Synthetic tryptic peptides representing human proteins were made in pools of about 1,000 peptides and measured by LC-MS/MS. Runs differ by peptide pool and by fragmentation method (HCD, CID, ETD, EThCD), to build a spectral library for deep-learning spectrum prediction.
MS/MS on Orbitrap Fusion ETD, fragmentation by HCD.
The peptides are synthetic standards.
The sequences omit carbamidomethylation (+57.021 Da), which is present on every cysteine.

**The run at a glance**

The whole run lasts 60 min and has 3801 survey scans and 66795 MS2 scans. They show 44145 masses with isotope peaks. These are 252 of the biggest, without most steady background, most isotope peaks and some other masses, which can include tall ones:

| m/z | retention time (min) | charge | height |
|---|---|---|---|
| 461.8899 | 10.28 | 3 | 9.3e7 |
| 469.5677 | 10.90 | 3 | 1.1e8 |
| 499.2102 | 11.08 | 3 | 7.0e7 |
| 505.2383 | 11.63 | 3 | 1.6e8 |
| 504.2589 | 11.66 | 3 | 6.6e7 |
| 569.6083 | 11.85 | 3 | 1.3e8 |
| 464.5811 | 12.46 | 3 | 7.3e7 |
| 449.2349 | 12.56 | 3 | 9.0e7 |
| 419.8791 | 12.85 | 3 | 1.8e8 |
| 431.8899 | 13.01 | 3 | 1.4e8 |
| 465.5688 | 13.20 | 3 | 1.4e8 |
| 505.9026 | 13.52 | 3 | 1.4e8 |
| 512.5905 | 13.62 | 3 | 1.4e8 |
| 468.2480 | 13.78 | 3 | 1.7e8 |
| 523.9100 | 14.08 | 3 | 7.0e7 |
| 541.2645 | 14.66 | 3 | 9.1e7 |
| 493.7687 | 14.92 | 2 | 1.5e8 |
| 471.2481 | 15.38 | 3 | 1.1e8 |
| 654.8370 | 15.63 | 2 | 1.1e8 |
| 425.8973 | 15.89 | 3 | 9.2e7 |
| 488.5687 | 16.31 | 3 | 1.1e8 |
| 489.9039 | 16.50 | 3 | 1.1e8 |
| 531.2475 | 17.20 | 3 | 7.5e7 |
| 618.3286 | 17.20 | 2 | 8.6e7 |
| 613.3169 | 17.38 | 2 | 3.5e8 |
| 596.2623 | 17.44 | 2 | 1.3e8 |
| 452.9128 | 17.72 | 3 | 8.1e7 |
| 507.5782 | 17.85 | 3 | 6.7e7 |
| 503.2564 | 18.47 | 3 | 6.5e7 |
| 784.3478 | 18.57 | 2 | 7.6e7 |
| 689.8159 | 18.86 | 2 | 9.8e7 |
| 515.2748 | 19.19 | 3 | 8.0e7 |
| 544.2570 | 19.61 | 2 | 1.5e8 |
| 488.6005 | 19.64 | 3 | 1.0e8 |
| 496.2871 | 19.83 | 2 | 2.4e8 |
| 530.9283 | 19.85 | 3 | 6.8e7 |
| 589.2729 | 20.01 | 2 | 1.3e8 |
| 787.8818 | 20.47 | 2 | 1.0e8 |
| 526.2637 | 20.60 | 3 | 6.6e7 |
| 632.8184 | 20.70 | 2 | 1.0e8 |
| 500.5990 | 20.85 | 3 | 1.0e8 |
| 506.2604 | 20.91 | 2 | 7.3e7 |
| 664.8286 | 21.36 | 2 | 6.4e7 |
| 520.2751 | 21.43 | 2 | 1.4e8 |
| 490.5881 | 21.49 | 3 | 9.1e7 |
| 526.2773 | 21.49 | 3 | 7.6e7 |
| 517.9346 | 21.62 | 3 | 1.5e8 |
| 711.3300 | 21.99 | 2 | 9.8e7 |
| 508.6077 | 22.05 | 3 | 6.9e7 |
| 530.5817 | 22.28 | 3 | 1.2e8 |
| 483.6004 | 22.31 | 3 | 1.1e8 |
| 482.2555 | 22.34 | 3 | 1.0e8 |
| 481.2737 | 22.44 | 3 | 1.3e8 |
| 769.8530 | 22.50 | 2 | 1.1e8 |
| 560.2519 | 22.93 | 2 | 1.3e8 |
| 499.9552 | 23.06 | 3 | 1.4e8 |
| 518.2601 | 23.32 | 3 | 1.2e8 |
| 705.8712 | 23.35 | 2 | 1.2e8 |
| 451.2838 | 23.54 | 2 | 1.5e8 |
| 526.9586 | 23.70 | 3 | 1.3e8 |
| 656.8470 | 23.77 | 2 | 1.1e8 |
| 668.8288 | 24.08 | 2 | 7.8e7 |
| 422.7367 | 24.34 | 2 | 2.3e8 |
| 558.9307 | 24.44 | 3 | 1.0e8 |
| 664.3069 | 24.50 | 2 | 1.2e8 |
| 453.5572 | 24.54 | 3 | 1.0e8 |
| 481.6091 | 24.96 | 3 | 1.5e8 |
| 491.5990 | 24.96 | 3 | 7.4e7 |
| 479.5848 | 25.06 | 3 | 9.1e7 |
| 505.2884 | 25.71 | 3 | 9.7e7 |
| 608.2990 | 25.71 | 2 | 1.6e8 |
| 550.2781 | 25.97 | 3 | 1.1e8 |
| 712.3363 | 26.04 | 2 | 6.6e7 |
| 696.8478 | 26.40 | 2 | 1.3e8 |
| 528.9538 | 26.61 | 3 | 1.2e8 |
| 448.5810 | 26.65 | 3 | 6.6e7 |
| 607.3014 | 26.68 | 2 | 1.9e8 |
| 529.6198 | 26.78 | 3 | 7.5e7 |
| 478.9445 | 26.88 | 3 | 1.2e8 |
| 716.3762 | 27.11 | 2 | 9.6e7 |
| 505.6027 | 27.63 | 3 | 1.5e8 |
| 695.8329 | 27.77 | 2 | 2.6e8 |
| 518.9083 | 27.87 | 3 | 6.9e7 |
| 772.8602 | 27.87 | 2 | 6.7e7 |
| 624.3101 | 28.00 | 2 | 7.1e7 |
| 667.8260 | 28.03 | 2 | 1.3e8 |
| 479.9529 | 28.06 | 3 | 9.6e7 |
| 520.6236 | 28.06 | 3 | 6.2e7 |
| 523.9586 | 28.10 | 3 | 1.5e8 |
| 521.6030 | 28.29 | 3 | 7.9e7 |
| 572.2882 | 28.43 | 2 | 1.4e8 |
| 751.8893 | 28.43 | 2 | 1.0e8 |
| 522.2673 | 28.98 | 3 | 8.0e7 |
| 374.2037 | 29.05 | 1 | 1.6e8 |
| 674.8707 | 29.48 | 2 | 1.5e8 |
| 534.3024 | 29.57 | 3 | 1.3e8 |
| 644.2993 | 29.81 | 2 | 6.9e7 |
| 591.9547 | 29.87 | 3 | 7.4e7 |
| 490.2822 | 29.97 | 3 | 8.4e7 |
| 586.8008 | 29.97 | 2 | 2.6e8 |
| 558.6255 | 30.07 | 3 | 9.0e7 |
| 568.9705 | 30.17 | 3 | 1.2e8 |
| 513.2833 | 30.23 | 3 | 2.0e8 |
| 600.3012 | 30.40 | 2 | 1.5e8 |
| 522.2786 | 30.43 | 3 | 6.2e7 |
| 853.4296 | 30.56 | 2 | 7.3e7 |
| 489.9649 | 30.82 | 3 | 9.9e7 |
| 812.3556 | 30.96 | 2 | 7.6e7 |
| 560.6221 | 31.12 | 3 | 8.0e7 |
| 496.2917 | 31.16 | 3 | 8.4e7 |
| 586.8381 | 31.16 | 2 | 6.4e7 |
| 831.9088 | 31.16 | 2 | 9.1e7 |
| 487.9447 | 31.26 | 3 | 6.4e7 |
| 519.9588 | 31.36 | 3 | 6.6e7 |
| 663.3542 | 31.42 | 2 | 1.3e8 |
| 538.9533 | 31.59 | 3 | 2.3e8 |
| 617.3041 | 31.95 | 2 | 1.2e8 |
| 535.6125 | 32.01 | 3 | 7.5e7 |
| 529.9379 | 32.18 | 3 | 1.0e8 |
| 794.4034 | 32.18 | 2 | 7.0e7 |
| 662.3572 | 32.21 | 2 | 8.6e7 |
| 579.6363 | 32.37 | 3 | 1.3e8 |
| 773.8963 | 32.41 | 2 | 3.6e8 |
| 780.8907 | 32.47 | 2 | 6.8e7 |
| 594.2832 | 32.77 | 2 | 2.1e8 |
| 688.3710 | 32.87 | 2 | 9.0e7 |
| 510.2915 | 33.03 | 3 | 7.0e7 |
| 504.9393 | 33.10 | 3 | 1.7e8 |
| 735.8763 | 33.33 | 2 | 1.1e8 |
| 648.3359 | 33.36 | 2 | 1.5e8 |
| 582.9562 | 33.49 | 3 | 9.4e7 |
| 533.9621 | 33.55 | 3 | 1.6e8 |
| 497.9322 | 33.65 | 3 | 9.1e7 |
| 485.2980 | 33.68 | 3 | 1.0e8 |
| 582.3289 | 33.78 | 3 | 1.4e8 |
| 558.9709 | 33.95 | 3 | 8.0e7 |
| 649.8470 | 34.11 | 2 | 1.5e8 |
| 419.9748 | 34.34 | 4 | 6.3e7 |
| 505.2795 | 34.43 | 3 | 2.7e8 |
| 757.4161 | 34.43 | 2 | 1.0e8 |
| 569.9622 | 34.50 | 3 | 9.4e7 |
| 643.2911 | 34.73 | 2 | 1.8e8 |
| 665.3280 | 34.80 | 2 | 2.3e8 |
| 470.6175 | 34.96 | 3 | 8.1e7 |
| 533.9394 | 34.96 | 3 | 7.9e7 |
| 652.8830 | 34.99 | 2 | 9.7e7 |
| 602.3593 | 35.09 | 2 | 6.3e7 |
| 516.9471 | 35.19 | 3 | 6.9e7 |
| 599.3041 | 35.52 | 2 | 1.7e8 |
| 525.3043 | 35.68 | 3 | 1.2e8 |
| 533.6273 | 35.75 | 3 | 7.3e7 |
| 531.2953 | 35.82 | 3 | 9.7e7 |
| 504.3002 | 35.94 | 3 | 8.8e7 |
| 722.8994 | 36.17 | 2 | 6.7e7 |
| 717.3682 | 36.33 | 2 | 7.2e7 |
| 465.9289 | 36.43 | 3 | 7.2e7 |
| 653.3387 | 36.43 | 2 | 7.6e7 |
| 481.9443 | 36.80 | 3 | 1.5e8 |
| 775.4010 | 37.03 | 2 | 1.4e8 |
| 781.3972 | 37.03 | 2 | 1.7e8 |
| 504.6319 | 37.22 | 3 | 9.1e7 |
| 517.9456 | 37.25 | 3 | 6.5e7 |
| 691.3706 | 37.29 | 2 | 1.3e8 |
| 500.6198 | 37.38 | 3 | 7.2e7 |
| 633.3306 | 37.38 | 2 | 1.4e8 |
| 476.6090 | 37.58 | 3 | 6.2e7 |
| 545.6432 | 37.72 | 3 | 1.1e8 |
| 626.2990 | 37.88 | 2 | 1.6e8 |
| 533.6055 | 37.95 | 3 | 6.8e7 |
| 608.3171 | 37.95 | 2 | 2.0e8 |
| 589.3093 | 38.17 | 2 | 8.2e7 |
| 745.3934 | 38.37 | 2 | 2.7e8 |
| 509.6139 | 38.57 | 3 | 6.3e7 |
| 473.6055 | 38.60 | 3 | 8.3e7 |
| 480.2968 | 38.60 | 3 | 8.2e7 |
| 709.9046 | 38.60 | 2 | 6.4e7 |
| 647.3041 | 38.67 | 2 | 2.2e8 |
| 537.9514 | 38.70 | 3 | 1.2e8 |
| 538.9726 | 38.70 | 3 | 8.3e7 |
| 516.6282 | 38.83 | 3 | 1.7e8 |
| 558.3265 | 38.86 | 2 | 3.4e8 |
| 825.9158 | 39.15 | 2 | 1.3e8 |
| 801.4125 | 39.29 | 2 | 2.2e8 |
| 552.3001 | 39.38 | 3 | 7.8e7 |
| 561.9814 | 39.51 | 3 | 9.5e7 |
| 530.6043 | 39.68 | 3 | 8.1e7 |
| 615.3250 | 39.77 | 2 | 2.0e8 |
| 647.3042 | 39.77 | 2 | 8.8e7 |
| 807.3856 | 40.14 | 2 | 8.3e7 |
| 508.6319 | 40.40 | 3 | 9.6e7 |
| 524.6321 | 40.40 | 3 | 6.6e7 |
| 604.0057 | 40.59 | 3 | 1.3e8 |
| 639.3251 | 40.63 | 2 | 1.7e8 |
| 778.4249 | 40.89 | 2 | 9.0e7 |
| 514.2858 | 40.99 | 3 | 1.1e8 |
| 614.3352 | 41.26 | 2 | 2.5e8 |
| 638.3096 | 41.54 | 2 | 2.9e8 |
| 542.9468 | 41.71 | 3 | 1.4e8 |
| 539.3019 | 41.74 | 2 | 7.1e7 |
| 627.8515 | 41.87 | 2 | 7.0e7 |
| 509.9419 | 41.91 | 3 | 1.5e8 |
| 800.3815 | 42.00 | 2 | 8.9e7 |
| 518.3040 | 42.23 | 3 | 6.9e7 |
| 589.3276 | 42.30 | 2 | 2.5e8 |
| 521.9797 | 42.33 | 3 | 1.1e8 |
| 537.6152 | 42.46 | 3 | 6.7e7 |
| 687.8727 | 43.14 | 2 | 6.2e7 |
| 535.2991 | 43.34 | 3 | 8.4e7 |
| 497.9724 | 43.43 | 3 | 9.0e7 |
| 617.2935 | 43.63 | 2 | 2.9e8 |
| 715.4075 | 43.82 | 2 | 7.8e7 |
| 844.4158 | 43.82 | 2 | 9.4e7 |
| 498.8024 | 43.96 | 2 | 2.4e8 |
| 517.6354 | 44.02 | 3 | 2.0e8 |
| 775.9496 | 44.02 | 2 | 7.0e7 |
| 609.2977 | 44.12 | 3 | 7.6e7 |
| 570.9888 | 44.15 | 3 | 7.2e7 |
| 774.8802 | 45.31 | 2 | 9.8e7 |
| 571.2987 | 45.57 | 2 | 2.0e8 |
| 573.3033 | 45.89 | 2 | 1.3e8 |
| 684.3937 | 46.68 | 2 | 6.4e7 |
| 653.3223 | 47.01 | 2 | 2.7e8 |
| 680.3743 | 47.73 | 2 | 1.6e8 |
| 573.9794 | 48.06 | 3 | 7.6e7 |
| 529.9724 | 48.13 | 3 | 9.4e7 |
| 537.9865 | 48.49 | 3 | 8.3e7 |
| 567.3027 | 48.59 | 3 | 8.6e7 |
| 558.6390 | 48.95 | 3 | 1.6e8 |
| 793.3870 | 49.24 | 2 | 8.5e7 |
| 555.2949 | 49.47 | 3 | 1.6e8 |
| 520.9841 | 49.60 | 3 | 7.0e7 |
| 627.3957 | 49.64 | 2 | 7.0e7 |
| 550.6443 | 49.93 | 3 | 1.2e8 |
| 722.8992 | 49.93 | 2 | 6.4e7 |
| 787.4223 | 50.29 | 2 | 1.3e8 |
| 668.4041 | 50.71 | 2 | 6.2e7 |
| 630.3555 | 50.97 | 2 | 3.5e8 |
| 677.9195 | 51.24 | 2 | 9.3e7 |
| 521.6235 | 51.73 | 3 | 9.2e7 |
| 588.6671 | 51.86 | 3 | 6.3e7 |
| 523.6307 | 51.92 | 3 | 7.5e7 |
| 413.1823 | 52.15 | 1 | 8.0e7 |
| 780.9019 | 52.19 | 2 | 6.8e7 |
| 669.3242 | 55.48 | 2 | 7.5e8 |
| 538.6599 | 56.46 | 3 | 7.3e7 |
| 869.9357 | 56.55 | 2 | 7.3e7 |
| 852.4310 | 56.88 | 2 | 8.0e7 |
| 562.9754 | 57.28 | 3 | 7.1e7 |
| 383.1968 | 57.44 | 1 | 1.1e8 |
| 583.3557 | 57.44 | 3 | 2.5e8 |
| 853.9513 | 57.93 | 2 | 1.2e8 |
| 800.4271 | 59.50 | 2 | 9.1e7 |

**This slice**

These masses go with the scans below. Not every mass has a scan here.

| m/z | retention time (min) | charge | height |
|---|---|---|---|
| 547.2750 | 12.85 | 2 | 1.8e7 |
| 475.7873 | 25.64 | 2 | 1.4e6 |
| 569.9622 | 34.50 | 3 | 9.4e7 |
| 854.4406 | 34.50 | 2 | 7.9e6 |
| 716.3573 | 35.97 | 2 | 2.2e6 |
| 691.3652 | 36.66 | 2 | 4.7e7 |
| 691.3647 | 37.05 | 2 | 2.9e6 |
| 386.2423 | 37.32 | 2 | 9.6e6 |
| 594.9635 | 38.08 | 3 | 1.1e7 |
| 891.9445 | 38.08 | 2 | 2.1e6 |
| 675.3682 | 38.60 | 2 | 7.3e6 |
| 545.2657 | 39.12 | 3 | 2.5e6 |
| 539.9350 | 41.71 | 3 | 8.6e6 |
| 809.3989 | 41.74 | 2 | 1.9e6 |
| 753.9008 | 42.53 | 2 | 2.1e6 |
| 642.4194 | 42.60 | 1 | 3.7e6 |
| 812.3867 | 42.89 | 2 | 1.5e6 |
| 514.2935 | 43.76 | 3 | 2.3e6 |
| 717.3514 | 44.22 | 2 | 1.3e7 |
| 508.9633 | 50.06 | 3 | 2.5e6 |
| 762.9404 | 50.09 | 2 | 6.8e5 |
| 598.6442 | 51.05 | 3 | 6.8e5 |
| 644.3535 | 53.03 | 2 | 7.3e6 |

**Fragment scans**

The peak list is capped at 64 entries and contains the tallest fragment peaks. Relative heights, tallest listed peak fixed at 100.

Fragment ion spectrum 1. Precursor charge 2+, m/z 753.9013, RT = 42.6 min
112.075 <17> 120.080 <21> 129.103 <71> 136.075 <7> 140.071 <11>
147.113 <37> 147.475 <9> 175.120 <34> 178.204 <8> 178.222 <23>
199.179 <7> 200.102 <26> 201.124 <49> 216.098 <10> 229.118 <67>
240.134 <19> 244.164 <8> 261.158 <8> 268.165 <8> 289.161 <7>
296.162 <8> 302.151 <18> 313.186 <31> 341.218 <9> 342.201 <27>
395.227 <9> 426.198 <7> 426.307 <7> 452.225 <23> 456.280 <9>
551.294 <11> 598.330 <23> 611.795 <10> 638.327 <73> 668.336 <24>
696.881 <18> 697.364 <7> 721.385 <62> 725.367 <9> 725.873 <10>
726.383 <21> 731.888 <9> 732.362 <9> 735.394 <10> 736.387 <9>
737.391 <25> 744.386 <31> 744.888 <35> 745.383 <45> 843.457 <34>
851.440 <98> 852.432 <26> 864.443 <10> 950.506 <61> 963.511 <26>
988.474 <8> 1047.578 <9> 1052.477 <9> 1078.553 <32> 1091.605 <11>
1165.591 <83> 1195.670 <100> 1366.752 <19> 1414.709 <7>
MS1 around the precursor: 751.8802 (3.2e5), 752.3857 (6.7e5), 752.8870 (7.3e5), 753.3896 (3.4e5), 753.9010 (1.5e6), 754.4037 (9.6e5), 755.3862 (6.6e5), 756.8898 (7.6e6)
Marked peaks: y1 +R (175.120), y2 +N (289.161), y3 +Y (452.225), y4 +V (551.294), y5 +S (638.327), y6 +V (737.391), y7 +N (851.440), y8 +V (950.506), y9 +Q (1078.553), y10 +S (1165.591), b2 +DL (229.118), b3 +L (342.201), b8-17 (852.432), a2 (201.124), parent-18^2+ (744.888), parent-17^2+ (745.383), internal SQ (216.098), internal VNV (313.186), Imm-Y (136.075)
Hits:
#1 DLLSQVNVSVYNR [near certain]

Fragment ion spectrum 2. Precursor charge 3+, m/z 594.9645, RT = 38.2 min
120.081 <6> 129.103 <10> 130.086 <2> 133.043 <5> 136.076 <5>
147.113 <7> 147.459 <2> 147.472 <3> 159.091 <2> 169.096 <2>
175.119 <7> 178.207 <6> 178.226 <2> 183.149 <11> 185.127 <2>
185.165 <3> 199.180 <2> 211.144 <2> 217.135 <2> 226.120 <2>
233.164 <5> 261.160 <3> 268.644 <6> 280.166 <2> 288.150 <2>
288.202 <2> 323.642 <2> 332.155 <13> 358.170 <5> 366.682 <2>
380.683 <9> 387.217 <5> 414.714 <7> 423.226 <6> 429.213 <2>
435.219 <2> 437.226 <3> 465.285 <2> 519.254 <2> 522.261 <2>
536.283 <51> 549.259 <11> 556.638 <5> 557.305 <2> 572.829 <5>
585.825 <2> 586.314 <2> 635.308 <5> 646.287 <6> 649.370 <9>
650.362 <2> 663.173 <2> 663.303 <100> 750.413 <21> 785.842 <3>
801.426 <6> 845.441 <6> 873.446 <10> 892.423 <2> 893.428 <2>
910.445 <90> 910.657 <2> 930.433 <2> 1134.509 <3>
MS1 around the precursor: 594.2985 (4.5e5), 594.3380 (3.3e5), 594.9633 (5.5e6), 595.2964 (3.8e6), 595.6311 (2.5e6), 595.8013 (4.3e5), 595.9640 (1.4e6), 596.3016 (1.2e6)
Marked peaks: y1 +R (175.119), y4 +PTY (536.283), y4^2+ (268.644), y5 +L (649.370), y6 +T (750.413), y7 +C (910.445), b2 +RM (288.150), b3 +F (435.219), b4 +N (549.259), b5 +N (663.303), b5^2+ (332.155), b6^2+ +P (380.683), b7 +I (873.446), b7^2+ (437.226), b9 +CT (1134.509), y4-17 (519.254), y7-18 (892.423), y7-17 (893.428), b5-17 (646.287), b5-17^2+ (323.642), a5 (635.308), a7 (845.441), internal PI-28 (183.149), internal PI (211.144), Imm-F (120.081), Imm-C(cam) (133.043), Imm-Y (136.076)
Hits:
#1 RMFNNPICTLPTYR [near certain]

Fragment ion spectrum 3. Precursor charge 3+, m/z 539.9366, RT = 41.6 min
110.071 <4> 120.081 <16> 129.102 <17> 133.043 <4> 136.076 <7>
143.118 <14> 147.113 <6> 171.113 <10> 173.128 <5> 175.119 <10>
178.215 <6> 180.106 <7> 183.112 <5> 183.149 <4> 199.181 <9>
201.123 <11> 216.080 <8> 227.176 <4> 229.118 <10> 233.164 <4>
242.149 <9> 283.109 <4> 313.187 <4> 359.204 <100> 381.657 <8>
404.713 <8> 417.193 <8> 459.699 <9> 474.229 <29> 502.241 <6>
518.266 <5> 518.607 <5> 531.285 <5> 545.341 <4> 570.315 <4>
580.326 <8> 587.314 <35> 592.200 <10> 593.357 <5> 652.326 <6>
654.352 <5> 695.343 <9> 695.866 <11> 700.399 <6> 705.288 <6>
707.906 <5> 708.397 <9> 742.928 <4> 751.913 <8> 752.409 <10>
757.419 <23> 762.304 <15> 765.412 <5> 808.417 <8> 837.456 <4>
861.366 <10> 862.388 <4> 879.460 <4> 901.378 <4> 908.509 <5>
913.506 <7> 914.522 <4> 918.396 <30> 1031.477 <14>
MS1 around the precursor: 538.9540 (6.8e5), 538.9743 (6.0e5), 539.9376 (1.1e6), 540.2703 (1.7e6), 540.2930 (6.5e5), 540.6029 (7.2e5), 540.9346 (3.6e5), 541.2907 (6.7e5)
Marked peaks: y1 +R (175.119), y3 +PS (359.204), y3^2+ (180.106), y4 +D (474.229), y5 +L (587.314), y6 +L (700.399), y7 +G (757.419), y9 +GV (913.506), b4 (592.200), b5 +L (705.288), b6 +G (762.304), b6^2+ (381.657), b7 +V (861.366), b8 +G (918.396), b8^2+ (459.699), b9 +L (1031.477), a1 (133.043), internal LG-28 (143.118), internal LG (171.113), internal LL-28 (199.181), internal LD-28 (201.123), internal LL (227.176), internal LD (229.118), Imm-H (110.071), Imm-Y (136.076), y9 M+1 (914.522)
Hits:
#1 CMYHLGVGLLDPSR [near certain]

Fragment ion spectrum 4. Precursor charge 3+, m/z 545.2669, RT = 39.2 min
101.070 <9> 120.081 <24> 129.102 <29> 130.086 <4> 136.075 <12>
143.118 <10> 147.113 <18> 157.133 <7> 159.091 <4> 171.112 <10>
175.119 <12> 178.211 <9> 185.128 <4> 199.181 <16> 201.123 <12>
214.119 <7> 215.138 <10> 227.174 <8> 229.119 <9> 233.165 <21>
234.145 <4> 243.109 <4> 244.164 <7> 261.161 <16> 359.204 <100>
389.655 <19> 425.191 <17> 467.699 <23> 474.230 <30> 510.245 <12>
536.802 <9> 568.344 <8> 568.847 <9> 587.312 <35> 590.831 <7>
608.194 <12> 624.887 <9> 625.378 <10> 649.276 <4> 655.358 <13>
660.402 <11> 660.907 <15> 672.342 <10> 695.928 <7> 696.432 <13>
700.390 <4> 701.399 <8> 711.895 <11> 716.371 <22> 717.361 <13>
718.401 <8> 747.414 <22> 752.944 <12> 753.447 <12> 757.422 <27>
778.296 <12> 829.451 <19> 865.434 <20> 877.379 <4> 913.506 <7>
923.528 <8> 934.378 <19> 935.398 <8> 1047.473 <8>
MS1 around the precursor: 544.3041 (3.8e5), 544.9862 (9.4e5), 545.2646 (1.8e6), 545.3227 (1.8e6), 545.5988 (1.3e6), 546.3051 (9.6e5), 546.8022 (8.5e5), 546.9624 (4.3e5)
Compared with scan 3, the neutral mass is about 15.99 Da heavier. Recurring here: that scan's y1, y3, y4, y5, y6, y7 and y9. Shifted by that mass, divided by the ion's charge: that scan's b4 to 608.194, b6 to 778.296, b6^2+ to 389.655, b8 to 934.378, b8^2+ to 467.699.
Marked peaks: y1 +R (175.119), y3 +PS (359.204), y4 +D (474.230), y5 +L (587.312), y6 +L (700.390), y7 +G (757.422), y9 +GV (913.506), b4 (608.194), b6 +LG (778.296), b6^2+ (389.655), b7 +V (877.379), b8 +G (934.378), b8^2+ (467.699), b9 +L (1047.473), y12-17^2+ (655.358), internal GVG (214.119), Imm-Y (136.075)
Hits:
#1 CM[Oxidation]YHLGVGLLDPSR [near certain]

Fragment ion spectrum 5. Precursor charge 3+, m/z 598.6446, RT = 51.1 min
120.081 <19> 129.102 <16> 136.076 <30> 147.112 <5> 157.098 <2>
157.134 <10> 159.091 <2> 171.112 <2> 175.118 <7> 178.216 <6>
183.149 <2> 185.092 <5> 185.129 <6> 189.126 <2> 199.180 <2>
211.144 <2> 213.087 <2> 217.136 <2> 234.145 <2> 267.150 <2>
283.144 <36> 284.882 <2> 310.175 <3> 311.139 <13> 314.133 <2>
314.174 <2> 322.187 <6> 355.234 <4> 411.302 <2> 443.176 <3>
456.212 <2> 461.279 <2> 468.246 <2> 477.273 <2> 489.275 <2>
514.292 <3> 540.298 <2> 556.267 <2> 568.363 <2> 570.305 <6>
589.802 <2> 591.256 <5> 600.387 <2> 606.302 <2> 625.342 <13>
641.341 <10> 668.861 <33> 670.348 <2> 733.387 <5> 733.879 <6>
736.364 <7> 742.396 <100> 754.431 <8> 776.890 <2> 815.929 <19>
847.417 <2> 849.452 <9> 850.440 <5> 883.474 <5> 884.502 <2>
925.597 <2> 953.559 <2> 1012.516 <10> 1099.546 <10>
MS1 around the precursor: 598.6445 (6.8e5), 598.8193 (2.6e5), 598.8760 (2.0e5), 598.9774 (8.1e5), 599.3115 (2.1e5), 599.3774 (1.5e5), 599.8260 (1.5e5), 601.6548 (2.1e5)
Marked peaks: no ion series assigned
Hits: unassigned

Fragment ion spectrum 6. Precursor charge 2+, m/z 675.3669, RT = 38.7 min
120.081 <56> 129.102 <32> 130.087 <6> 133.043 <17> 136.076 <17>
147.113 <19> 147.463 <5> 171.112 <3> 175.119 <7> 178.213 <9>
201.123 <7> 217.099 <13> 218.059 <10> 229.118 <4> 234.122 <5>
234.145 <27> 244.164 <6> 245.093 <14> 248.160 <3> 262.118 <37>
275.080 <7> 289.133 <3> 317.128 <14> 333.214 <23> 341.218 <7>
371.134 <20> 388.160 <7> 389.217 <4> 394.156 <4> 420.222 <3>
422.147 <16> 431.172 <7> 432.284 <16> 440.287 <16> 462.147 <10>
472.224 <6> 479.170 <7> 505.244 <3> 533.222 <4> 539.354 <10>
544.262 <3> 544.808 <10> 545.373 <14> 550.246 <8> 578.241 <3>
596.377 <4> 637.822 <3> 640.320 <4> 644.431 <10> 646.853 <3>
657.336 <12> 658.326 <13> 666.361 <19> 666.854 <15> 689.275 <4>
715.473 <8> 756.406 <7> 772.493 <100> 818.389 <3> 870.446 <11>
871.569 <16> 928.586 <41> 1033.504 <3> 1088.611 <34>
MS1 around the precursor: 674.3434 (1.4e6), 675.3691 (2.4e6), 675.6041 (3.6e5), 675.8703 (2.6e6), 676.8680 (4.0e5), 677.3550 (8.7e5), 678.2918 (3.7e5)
Marked peaks: y1 +K (147.113), y2 +S (234.145), y3 +V (333.214), y4 +V (432.284), y5 +L (545.373), y6 +V (644.431), y7 +A (715.473), y8 +G (772.493), y9 +V (871.569), y10 +G (928.586), y11 +C (1088.611), y11^2+ (544.808), b2 +FN (262.118), b3 +C (422.147), b4 +G (479.170), b5 +V (578.241), y1-18 (129.102), y1-17 (130.087), b2-17 (245.093), b4-17 (462.147), b7-17 (689.275), a2 (234.122), a3 (394.156), a5 (550.246), parent-18^2+ (666.361), parent-17^2+ (666.854), internal AV (171.112), internal CG (218.059), internal NC (275.080), internal CGV (317.128), internal GAVL (341.218), internal NCGV (431.172), Imm-F (120.081), Imm-C(cam) (133.043)
Hits:
#1 FNCGVGAVLVVSK [near certain]

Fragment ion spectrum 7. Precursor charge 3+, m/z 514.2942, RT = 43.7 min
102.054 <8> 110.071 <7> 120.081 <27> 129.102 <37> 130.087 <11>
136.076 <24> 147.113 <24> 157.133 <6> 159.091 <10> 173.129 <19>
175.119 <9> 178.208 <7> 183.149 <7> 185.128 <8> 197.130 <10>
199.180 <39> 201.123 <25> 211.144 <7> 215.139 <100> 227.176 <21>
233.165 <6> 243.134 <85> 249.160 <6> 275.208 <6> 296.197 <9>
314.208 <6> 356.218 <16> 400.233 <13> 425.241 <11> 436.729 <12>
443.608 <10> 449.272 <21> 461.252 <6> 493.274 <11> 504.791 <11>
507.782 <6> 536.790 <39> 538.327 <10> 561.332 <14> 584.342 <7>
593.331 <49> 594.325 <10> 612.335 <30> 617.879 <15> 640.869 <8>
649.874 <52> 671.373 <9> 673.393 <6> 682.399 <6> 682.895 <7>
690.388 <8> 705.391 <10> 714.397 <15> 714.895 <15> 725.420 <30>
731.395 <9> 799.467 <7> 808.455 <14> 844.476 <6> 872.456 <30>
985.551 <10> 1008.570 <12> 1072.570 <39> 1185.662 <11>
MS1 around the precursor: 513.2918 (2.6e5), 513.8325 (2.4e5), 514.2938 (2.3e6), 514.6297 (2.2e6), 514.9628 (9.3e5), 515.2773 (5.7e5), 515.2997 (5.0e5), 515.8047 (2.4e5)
Marked peaks: y1 +K (147.113), y2 +K (275.208), y4 +SS (449.272), y5 +Y (612.335), y6 +L (725.420), y7 +M[Oxidation] (872.456), y7^2+ (436.729), y8^2+ +I (493.274), y9 +S (1072.570), y9^2+ (536.790), y10 +L (1185.662), y10^2+ (593.331), y11^2+ +I (649.874), y12^2+ +E (714.397), b2 +LE (243.134), b3 +I (356.218), y1-18 (129.102), y1-17 (130.087), y5-18 (594.325), y7-64 (808.455), y9-64 (1008.570), y9-64^2+ (504.791), y10-64^2+ (561.332), y11-64^2+ (617.879), y11-18^2+ (640.869), y12-64^2+ (682.399), y12-18^2+ (705.391), b5-18 (538.327), a2 (215.139), internal LS-28 (173.129), internal IL-28 (199.180), internal LS (201.123), internal IL (227.176), internal ILS-18 (296.197), internal ILS (314.208), Imm-E (102.054), Imm-Y (136.076), y12-64^2+ M+1 (682.895), y12^2+ M+1 (714.895)
Hits:
#1 LEILSIM[Oxidation]LYSSKK [near certain]

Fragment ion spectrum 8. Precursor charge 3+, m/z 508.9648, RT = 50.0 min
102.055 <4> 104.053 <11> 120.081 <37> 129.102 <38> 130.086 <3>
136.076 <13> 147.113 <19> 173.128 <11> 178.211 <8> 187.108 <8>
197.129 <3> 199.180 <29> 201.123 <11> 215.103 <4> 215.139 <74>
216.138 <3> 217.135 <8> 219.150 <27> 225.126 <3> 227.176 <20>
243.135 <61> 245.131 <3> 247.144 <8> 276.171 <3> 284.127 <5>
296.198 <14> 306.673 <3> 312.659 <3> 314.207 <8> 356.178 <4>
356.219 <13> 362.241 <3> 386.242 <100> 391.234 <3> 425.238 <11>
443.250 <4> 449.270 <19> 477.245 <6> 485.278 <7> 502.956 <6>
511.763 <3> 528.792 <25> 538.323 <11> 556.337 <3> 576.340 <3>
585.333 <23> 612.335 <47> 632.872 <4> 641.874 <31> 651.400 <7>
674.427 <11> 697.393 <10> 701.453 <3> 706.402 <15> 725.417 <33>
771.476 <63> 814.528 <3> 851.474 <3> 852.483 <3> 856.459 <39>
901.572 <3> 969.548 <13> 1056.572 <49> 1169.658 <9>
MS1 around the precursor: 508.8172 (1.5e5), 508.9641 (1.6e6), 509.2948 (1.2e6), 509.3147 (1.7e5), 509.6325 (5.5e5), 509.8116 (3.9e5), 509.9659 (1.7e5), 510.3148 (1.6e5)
Against scan 7, this peptide measures about 15.99 Da lighter. The peaks in common include scan 7's b2, b3, y1, y4, y5 and y6. Moved by the same mass, divided by the ion's charge: scan 7's y7 to 856.459, y8^2+ to 485.278, y9 to 1056.572, y9^2+ to 528.792, y10 to 1169.658.
Marked peaks: y1 +K (147.113), y3 +SK (362.241), y4 +S (449.270), y5 +Y (612.335), y5^2+ (306.673), y6 +L (725.417), y7 +M (856.459), y8 +I (969.548), y8^2+ (485.278), y9 +S (1056.572), y9^2+ (528.792), y10 +L (1169.658), y10^2+ (585.333), y11^2+ +I (641.874), y12^2+ +E (706.402), b2 +LE (243.135), b3 +I (356.219), b5 +LS (556.337), y1-18 (129.102), y1-17 (130.086), y4-18^2+ (216.138), y10-18^2+ (576.340), y11-18^2+ (632.872), y12-18^2+ (697.393), b2-18 (225.126), b5-18 (538.323), b6-18 (651.400), a2 (215.139), parent-18^3+ (502.956), internal LS-28 (173.128), internal IL-28 (199.180), internal LS (201.123), internal IM-28 (217.135), internal IL (227.176), internal IM (245.131), internal ILS-18 (296.198), internal ILS (314.207), internal EILS (443.250), Imm-E (102.055), Imm-M (104.053), Imm-Y (136.076)
Hits:
#1 LEILSIMLYSSKK [near certain]

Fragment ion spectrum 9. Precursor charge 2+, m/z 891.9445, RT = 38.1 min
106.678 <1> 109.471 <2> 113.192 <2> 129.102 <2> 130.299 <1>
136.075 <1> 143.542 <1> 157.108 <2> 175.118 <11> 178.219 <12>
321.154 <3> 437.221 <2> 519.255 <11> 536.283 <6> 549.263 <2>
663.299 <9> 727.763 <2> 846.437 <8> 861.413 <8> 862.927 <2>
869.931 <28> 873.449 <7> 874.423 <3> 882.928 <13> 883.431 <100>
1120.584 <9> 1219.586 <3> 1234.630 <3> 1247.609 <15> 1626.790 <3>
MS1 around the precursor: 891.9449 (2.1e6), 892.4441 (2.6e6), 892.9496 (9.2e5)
The same neutral mass as scan 2, at another charge and at about the same time. Shared peaks include scan 2's b4, b5, b7, b7^2+, y1 and y4.
Marked peaks: y1 +R (175.118), y4 +PTY (536.283), y9 (1120.584), y10 +N (1234.630), y13 +MFN (1626.790), b4 (549.263), b5 +N (663.299), b7 +PI (873.449), b7^2+ (437.221), b10 +CTL (1247.609), y1-18 (157.108), y2-17 (321.154), y4-17 (519.255), parent-18^2+ (882.928), parent-17^2+ (883.431), Imm-Y (136.075)
Hits:
#1 RMFNNPICTLPTYR [very likely]

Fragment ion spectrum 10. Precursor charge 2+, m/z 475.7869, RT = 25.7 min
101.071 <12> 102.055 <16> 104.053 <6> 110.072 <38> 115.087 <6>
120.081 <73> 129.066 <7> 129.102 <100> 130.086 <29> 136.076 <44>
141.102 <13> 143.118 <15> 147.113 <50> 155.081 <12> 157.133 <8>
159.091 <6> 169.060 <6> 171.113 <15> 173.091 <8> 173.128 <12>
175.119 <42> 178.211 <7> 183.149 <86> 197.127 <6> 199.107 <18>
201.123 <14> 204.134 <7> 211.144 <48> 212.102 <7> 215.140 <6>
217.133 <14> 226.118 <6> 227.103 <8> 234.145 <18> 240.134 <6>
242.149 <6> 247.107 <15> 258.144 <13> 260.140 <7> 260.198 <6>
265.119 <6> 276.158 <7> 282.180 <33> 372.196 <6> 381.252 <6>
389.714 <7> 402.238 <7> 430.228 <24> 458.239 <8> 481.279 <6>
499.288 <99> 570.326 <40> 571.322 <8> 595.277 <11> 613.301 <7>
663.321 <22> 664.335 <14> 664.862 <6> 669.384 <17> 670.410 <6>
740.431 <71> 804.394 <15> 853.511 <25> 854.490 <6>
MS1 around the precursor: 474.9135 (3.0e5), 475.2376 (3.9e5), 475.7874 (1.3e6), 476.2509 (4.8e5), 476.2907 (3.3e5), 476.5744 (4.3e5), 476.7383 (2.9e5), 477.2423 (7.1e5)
Marked peaks: y1 +K (147.113), y2 +G (204.134), y4 +PT (402.238), y5 +P (499.288), y6 +A (570.326), y7 +V (669.384), y8 +A (740.431), y9 +L (853.511), b2 +PL (211.144), b3 +A (282.180), b4 +V (381.252), y1-18 (129.102), y1-17 (130.086), y5-18 (481.279), a2 (183.149), internal AV-28 (143.118), internal AV (171.113), internal PT (199.107), internal AVA (242.149), y6 M+1 (571.322)
Hits:
#1 PLAVAPPTGK [near certain]

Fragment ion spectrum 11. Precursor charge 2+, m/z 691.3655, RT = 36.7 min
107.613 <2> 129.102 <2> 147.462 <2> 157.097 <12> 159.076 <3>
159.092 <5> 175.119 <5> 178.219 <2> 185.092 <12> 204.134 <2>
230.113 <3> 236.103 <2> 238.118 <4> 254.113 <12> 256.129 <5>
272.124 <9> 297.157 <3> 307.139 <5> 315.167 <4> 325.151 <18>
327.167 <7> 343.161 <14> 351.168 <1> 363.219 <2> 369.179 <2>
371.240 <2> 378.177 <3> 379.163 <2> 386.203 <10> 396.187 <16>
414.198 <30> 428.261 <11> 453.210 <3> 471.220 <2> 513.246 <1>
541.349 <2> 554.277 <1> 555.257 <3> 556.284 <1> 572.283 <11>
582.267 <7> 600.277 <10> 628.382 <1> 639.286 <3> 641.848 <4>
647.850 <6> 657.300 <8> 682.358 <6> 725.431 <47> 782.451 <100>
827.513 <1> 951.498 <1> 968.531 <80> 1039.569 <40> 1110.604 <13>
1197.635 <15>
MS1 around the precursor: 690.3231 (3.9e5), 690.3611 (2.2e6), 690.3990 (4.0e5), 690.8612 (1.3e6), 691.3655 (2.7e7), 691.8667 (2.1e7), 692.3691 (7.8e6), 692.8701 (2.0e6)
Marked peaks: y1 +R (175.119), y3 +PV (371.240), y4 +G (428.261), y5 +L (541.349), y6 +S (628.382), y7 +P (725.431), y7^2+ (363.219), y8 +G (782.451), y9 +W (968.531), y10 +A (1039.569), y11 +A (1110.604), y12 +S (1197.635), y13^2+ +P (647.850), b2 +SP (185.092), b3 +S (272.124), b4 +A (343.161), b5 +A (414.198), b6 +W (600.277), b7 +G (657.300), y9-17 (951.498), b3-18 (254.113), b4-18 (325.151), b5-18 (396.187), b6-18 (582.267), b7-18 (639.286), a2 (157.097), a4 (315.167), a5 (386.203), a6 (572.283), parent-18^2+ (682.358), internal SA (159.076), internal SAA (230.113), internal PSA-18 (238.118), internal PSA (256.129), internal PSAA (327.167), internal PSAAW (513.246), Imm-W (159.092)
Hits:
#1 SPSAAWGPSLGPVR [near certain]

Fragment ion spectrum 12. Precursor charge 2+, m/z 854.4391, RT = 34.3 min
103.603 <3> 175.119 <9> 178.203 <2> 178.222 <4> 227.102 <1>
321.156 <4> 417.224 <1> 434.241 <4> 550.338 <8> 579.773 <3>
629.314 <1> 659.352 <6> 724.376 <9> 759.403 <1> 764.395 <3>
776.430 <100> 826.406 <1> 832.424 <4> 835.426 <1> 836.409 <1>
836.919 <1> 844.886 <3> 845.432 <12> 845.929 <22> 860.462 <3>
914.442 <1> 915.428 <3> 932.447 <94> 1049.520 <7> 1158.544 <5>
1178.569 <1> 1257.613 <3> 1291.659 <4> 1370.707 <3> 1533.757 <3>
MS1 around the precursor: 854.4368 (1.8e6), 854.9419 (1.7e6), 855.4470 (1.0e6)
Marked peaks: y1 +R (175.119), y4 +VLY (550.338), y6 +PE (776.430), y9 +GTD (1049.520), y10 +E (1178.569), y11 +L (1291.659), y12^2+ +R (724.376), b3 +YPR (417.224), b5 +LE (659.352), b8 +GTD (932.447), b10 +PE (1158.544), b10^2+ (579.773), b11 +V (1257.613), b11^2+ (629.314), b12 +L (1370.707), b13 +Y (1533.757), y2-17 (321.156), y3-17 (434.241), y6-17 (759.403), y13-17^2+ (764.395), b8-18 (914.442), b8-17 (915.428), parent-18^2+ (845.432), parent-17^2+ (845.929), internal PE (227.102)
Hits:
#1 YPRLEGTDPEVLYR [near certain]

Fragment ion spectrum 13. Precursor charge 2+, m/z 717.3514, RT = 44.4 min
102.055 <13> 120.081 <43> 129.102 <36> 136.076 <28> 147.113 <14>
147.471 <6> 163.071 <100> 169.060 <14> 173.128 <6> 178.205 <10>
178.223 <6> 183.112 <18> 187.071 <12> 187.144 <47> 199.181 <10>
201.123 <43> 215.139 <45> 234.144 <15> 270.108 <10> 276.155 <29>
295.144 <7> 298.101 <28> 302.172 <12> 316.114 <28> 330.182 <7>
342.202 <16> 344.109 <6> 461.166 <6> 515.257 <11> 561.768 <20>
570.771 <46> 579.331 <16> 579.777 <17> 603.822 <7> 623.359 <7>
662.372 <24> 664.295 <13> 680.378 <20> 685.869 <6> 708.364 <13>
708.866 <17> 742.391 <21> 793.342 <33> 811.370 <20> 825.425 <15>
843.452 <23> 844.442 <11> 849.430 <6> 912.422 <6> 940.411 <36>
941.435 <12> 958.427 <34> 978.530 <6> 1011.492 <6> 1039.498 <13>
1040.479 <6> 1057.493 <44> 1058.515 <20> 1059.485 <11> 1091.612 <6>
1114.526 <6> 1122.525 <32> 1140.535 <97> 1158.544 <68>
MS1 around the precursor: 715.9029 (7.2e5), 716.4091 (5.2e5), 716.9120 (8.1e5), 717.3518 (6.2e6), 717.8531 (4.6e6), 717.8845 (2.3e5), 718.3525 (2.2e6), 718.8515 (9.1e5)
Marked peaks: y2 +SG (163.071), y3 +I (276.155), b2 +EG (187.071), b3 +E (316.114), b6 +YGK (664.295), b7 +F (811.370), b8 +F (958.427), b9 +V (1057.493), b10 +T (1158.544), b10^2+ (579.777), b2-18 (169.060), b3-18 (298.101), b4-18 (461.166), b7-18 (793.342), b8-18 (940.411), b9-18 (1039.498), b9-17 (1040.479), b10-18 (1140.535), b10-18^2+ (570.771), a1 (102.055), internal VT-28 (173.128), internal VT-18 (183.112), internal TI-28 (187.144), internal VT (201.123), internal TI (215.139), internal FF (295.144), internal TIS (302.172), Imm-F (120.081), Imm-Y (136.076)
Hits:
#1 EGEYGKFFVTISG [near certain]

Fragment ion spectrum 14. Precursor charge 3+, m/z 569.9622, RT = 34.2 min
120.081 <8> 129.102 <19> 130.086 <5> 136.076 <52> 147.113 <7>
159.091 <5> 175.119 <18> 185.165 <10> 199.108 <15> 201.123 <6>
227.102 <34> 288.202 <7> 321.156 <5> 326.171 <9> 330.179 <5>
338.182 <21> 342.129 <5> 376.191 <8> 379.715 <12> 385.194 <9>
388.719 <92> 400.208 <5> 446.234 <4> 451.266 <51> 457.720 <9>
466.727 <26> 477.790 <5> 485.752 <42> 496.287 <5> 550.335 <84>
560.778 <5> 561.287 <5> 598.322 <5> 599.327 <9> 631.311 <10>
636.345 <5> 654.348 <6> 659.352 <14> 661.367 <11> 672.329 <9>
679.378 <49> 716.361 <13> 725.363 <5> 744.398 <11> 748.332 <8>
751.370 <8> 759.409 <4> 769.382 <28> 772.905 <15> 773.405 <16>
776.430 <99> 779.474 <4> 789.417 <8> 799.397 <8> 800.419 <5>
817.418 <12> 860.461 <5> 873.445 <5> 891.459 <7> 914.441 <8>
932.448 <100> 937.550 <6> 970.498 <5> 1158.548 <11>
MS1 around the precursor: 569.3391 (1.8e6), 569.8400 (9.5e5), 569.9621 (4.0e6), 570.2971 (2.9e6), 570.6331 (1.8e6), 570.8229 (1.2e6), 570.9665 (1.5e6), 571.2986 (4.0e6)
The same neutral mass as scan 12, at another charge and at about the same time. Recurring here: that scan's b5, b8, b10, y1, y4 and y6.
Marked peaks: y1 +R (175.119), y2 +Y (338.182), y3 +L (451.266), y4 +V (550.335), y5 +E (679.378), y6 +P (776.430), y6^2+ (388.719), y7 +D (891.459), y7^2+ (446.234), y13^2+ (772.905), b5 (659.352), b5^2+ (330.179), b7 +GT (817.418), b8 +D (932.448), b8^2+ (466.727), b10 +PE (1158.548), y2-17 (321.156), y5-18 (661.367), y6-17 (759.409), y6-18^2+ (379.715), y7-18 (873.445), b8-18 (914.441), b8-18^2+ (457.720), a7 (789.417), internal PE-28 (199.108), internal PE (227.102), internal PEV (326.171), internal DPE (342.129), internal PRLE (496.287), internal PRLEGT (654.348), Imm-Y (136.076), y13^2+ M+1 (773.405)
Hits:
#1 YPRLEGTDPEVLYR [near certain]

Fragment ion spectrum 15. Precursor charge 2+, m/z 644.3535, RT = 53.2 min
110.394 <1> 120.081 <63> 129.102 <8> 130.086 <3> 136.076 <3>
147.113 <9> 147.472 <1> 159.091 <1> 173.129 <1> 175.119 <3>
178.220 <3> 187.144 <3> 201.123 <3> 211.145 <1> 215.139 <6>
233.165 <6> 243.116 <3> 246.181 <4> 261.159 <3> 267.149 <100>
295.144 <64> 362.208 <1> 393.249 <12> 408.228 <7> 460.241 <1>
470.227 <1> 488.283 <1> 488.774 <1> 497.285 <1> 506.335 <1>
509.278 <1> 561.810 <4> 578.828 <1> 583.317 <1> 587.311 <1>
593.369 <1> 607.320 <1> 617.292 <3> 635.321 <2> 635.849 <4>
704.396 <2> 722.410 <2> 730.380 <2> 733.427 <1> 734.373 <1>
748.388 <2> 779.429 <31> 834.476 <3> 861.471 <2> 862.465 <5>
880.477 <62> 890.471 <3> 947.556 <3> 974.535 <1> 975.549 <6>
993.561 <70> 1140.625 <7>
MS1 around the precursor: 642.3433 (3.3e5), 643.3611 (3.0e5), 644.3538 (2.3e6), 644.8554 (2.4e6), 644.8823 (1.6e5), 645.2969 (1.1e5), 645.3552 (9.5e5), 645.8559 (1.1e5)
Marked peaks: no ion series assigned
Hits: no confident match

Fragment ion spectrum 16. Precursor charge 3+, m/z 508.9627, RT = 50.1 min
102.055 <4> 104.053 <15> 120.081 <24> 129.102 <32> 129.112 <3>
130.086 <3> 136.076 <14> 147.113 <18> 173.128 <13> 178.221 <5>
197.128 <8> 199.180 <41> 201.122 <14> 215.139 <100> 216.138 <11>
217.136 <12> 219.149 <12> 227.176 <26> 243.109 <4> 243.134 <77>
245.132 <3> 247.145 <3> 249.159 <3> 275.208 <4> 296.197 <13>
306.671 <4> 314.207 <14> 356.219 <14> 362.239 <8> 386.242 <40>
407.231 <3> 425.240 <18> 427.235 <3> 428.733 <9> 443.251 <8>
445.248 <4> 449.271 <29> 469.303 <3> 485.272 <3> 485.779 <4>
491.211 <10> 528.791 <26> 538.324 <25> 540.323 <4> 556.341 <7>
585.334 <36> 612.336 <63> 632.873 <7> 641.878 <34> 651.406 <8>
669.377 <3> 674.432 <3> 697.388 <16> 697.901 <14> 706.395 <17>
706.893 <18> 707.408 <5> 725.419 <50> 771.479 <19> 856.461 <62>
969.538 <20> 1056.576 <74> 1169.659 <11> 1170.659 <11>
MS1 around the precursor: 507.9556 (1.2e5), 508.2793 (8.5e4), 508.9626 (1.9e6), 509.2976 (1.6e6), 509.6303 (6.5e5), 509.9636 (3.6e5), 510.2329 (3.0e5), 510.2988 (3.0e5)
Same precursor as scan 8 and at about the same time. Shared peaks include scan 8's y8, y8^2+, y9, y9^2+, y10, y10^2+, y11^2+ and y12^2+.
Marked peaks: y1 +K (147.113), y2 +K (275.208), y3 +S (362.239), y4 +S (449.271), y5 +Y (612.336), y5^2+ (306.671), y6 +L (725.419), y7 +M (856.461), y7^2+ (428.733), y8 +I (969.538), y8^2+ (485.272), y9 +S (1056.576), y9^2+ (528.791), y10 +L (1169.659), y10^2+ (585.334), y11^2+ +I (641.878), y12^2+ +E (706.395), b2 +LE (243.134), b3 +I (356.219), b4 +L (469.303), y1-18 (129.102), y1-17 (130.086), y6-18 (707.408), y11-18^2+ (632.873), y12-18^2+ (697.388), b5-18 (538.324), b6-18 (651.406), a2 (215.139), internal LS-28 (173.128), internal IL-28 (199.180), internal LS (201.122), internal SK (216.138), internal IM-28 (217.136), internal IL (227.176), internal IM (245.132), internal ILS-18 (296.197), internal ILS (314.207), internal EILS (443.251), internal LSIM (445.248), Imm-E (102.055), Imm-M (104.053), Imm-Y (136.076), y8^2+ M+1 (485.779), y12-18^2+ M+1 (697.901), y12^2+ M+1 (706.893), y10 M+1 (1170.659)
Hits:
#1 LEILSIMLYSSKK [near certain]

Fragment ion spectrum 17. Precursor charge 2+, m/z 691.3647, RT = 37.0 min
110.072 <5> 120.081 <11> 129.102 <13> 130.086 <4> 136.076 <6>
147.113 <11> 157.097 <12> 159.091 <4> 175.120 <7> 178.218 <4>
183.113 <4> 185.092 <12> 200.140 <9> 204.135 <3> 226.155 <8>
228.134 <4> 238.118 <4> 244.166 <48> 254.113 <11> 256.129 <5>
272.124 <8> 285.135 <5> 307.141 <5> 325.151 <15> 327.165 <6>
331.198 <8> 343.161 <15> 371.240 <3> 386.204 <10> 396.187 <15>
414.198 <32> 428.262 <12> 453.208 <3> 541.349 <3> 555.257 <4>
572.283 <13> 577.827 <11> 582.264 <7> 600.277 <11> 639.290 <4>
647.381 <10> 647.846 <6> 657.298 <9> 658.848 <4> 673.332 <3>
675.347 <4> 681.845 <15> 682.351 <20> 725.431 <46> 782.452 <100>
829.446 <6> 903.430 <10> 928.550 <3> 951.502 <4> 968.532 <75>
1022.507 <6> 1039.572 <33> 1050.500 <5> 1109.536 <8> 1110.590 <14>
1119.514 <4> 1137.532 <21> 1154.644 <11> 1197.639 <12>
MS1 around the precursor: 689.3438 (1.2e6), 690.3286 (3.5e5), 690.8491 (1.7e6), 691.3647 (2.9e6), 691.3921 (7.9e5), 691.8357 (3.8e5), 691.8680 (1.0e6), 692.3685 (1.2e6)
Same precursor as scan 11 and at about the same time. Shared peaks include scan 11's y4, y5, y7, y8, y9, y10, y12 and y13^2+.
Marked peaks: y1 +R (175.120), y3 +PV (371.240), y4 +G (428.262), y5 +L (541.349), y7 +PS (725.431), y8 +G (782.452), y9 +W (968.532), y10 +A (1039.572), y12 +SA (1197.639), y13^2+ +P (647.846), b2 +SP (185.092), b3 +S (272.124), b4 +A (343.161), b5 +A (414.198), b6 +W (600.277), b7 +G (657.298), y9-17 (951.502), b3-18 (254.113), b4-18 (325.151), b5-18 (396.187), b6-18 (582.264), b7-18 (639.290), a2 (157.097), a5 (386.204), a6 (572.283), internal PSA-18 (238.118), internal PSA (256.129), internal PSAA (327.165), Imm-W (159.091)
Hits:
#1 SPSAAWGPSLGPVR [near certain]

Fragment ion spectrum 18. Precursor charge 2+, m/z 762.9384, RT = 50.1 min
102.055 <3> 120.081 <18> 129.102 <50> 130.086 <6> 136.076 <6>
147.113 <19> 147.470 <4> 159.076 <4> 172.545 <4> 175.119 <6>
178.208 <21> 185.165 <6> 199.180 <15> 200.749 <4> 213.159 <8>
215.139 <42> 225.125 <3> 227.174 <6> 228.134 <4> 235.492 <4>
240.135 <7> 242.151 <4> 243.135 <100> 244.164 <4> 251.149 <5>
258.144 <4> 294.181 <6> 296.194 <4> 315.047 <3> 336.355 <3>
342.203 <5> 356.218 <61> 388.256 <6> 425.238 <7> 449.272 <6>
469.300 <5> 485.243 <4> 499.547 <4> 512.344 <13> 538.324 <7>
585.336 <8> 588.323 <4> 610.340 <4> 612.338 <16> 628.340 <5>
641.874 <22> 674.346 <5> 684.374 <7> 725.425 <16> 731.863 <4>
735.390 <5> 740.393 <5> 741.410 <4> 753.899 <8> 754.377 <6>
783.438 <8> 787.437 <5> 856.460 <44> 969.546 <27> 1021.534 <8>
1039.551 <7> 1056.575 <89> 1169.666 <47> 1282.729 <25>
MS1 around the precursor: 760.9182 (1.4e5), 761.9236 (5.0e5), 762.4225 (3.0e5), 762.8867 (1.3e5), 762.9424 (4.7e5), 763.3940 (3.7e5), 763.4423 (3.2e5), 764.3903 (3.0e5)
The same neutral mass as scan 16, in a different charge state and at about the same time. Recurring here: that scan's y5, y6, y7, y8, y9, y10, y10^2+ and y11^2+.
Marked peaks: y1 +K (147.113), y4 +SSK (449.272), y5 +Y (612.338), y6 +L (725.425), y7 +M (856.460), y8 +I (969.546), y9 +S (1056.575), y10 +L (1169.666), y10^2+ (585.336), y11 +I (1282.729), y11^2+ (641.874), b2 +LE (243.135), b3 +I (356.218), b4 +L (469.300), y1-18 (129.102), y1-17 (130.086), y9-17 (1039.551), b2-18 (225.125), b5-18 (538.324), a2 (215.139), internal IL-28 (199.180), internal IL (227.174), Imm-E (102.055), Imm-Y (136.076)
Hits:
#1 LEILSIMLYSSKK [near certain]

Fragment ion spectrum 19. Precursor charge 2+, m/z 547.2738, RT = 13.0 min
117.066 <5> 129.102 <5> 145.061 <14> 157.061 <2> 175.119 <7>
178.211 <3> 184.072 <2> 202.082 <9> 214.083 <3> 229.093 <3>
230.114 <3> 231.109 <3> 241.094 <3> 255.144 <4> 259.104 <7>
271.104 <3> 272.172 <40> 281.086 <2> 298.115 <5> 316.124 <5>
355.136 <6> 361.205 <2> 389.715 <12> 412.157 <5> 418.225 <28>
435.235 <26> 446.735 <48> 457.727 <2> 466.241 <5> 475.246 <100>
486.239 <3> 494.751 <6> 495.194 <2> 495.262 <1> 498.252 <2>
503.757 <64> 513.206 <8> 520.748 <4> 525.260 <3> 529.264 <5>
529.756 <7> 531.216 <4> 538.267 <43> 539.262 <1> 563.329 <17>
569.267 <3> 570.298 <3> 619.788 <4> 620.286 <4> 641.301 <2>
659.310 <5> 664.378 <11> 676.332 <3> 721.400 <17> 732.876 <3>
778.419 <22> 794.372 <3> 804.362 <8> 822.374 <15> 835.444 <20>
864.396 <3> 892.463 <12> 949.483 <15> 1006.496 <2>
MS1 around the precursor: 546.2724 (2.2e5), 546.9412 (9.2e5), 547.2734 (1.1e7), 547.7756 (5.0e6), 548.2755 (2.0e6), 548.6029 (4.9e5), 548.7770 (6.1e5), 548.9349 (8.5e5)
Marked peaks: y1 +R (175.119), y2 +P (272.172), y3 +Y (435.235), y4 +K (563.329), y5 +T (664.378), y6 +G (721.400), y6^2+ (361.205), y7 +G (778.419), y7^2+ (389.715), y8 +G (835.444), y8^2+ (418.225), y9 +G (892.463), y9^2+ (446.735), y10 +G (949.483), y10^2+ (475.246), y11^2+ +G (503.757), b2 +SG (145.061), b3 +G (202.082), b4 +G (259.104), b5 +G (316.124), b8 +GGT (531.216), b9 +K (659.310), b10 +Y (822.374), y2-17 (255.144), y10-18^2+ (466.241), y11-18^2+ (494.751), b3-18 (184.072), b4-18 (241.094), b5-18 (298.115), b6-18 (355.136), b7-18 (412.157), b8-18 (513.206), b9-18 (641.301), b10-18 (804.362), a2 (117.066), a4 (231.109), a10 (794.372), parent-18^2+ (538.267), internal GGGG (229.093)
Hits:
#1 SGGGGGGTKYPR [near certain]

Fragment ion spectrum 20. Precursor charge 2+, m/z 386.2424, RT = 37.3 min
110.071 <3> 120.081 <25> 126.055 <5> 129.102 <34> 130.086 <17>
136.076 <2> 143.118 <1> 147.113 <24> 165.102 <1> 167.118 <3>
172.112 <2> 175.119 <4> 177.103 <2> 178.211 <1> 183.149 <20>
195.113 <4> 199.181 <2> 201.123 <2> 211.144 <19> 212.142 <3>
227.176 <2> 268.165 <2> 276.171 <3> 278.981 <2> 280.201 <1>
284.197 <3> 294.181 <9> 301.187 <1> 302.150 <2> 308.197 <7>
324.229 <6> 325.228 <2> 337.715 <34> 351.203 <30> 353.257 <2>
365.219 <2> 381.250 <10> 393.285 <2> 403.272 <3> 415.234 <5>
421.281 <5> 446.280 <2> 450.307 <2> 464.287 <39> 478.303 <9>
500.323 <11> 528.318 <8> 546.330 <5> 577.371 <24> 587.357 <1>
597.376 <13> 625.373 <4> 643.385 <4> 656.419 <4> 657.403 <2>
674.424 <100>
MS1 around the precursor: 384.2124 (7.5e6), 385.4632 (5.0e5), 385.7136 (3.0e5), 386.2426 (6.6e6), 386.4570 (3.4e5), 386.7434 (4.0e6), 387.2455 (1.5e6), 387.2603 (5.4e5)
Marked peaks: y1 +K (147.113), y2 +F (294.181), y3 +G (351.203), y4 +L (464.287), y5 +L (577.371), y6 +P (674.424), y6^2+ (337.715), b2 +PP (195.113), b3 +L (308.197), b4 +L (421.281), b5 +G (478.303), b6 +F (625.373), y1-18 (129.102), y1-17 (130.086), y2-18 (276.171), y4-18 (446.280), y6-17 (657.403), b2-18 (177.103), b4-18 (403.272), a2 (167.118), a3 (280.201), a4 (393.285), a5 (450.307), a6 (597.376), internal PL-28 (183.149), internal LL-28 (199.181), internal PL (211.144), internal LL (227.176), internal LLG (284.197), internal PLL (324.229), internal PLLG (381.250), internal PLLGF (528.318), Imm-F (120.081), internal PLL M+1 (325.228)
Hits:
#1 PPLLGFK [near certain]

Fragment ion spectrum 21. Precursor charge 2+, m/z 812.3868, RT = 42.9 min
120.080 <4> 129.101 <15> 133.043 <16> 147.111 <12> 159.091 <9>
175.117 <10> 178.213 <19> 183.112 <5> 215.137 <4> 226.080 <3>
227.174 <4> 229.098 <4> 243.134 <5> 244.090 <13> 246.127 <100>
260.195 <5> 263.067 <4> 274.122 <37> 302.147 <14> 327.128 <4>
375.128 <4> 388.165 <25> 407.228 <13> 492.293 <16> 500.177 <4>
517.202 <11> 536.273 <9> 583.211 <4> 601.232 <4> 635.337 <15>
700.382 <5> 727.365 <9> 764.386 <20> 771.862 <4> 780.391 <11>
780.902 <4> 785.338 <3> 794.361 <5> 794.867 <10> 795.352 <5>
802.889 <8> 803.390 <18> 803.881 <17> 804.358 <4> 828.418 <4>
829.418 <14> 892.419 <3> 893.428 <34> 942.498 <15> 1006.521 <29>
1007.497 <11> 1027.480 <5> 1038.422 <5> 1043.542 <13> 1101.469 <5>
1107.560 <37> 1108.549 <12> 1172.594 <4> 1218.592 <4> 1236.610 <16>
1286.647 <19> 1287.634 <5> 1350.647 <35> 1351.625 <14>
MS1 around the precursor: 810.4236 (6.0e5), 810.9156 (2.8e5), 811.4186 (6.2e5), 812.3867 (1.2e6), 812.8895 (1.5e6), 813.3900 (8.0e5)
Marked peaks: y1 +K (147.111), y2 +L (260.195), y3 +M[Oxidation] (407.228), y4 +E (536.273), y5 +V (635.337), y6 +E (764.386), y7 +E (893.428), y8 +L (1006.521), y9 +T (1107.560), y10 +E (1236.610), y11 +N (1350.647), b2 +CL (274.122), b3 +N (388.165), b4 +E (517.202), y1-18 (129.101), y6-64 (700.382), y7-64 (829.418), y10-64 (1172.594), y10-18 (1218.592), y11-64 (1286.647), b4-17 (500.177), b5-17 (601.232), a1 (133.043), a2 (246.127), parent-64^2+ (780.391), parent-18^2+ (803.390), parent-17^2+ (803.881), internal TL (215.137), internal NE-18 (226.080), internal LE (243.134), internal NE (244.090), parent-64^2+ M+1 (780.902), y9 M+1 (1108.549), y11-64 M+1 (1287.634)
Hits:
#1 CLNETLEEVEM[Oxidation]LK [near certain]

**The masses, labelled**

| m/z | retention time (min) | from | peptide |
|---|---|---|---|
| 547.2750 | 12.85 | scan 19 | SGGGGGGTKYPR |
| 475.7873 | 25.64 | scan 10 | PLAVAPPTGK |
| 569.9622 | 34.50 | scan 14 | YPRLEGTDPEVLYR |
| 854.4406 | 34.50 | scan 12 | YPRLEGTDPEVLYR |
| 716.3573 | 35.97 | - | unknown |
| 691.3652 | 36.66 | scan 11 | SPSAAWGPSLGPVR |
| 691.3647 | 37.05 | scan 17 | SPSAAWGPSLGPVR |
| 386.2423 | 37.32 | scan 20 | PPLLGFK |
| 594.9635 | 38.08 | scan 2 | RMFNNPICTLPTYR |
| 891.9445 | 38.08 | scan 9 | RMFNNPICTLPTYR |
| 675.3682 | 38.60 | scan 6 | FNCGVGAVLVVSK |
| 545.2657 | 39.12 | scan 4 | CM[Oxidation]YHLGVGLLDPSR |
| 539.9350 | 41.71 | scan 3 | CMYHLGVGLLDPSR |
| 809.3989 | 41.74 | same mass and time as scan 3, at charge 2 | CMYHLGVGLLDPSR |
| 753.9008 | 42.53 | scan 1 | DLLSQVNVSVYNR |
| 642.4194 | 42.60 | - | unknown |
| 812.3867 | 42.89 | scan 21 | CLNETLEEVEM[Oxidation]LK |
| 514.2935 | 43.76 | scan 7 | LEILSIM[Oxidation]LYSSKK |
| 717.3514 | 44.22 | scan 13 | EGEYGKFFVTISG |
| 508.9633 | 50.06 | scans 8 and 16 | LEILSIMLYSSKK |
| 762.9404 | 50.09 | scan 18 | LEILSIMLYSSKK |
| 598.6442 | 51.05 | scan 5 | unknown |
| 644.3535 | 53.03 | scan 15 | unknown |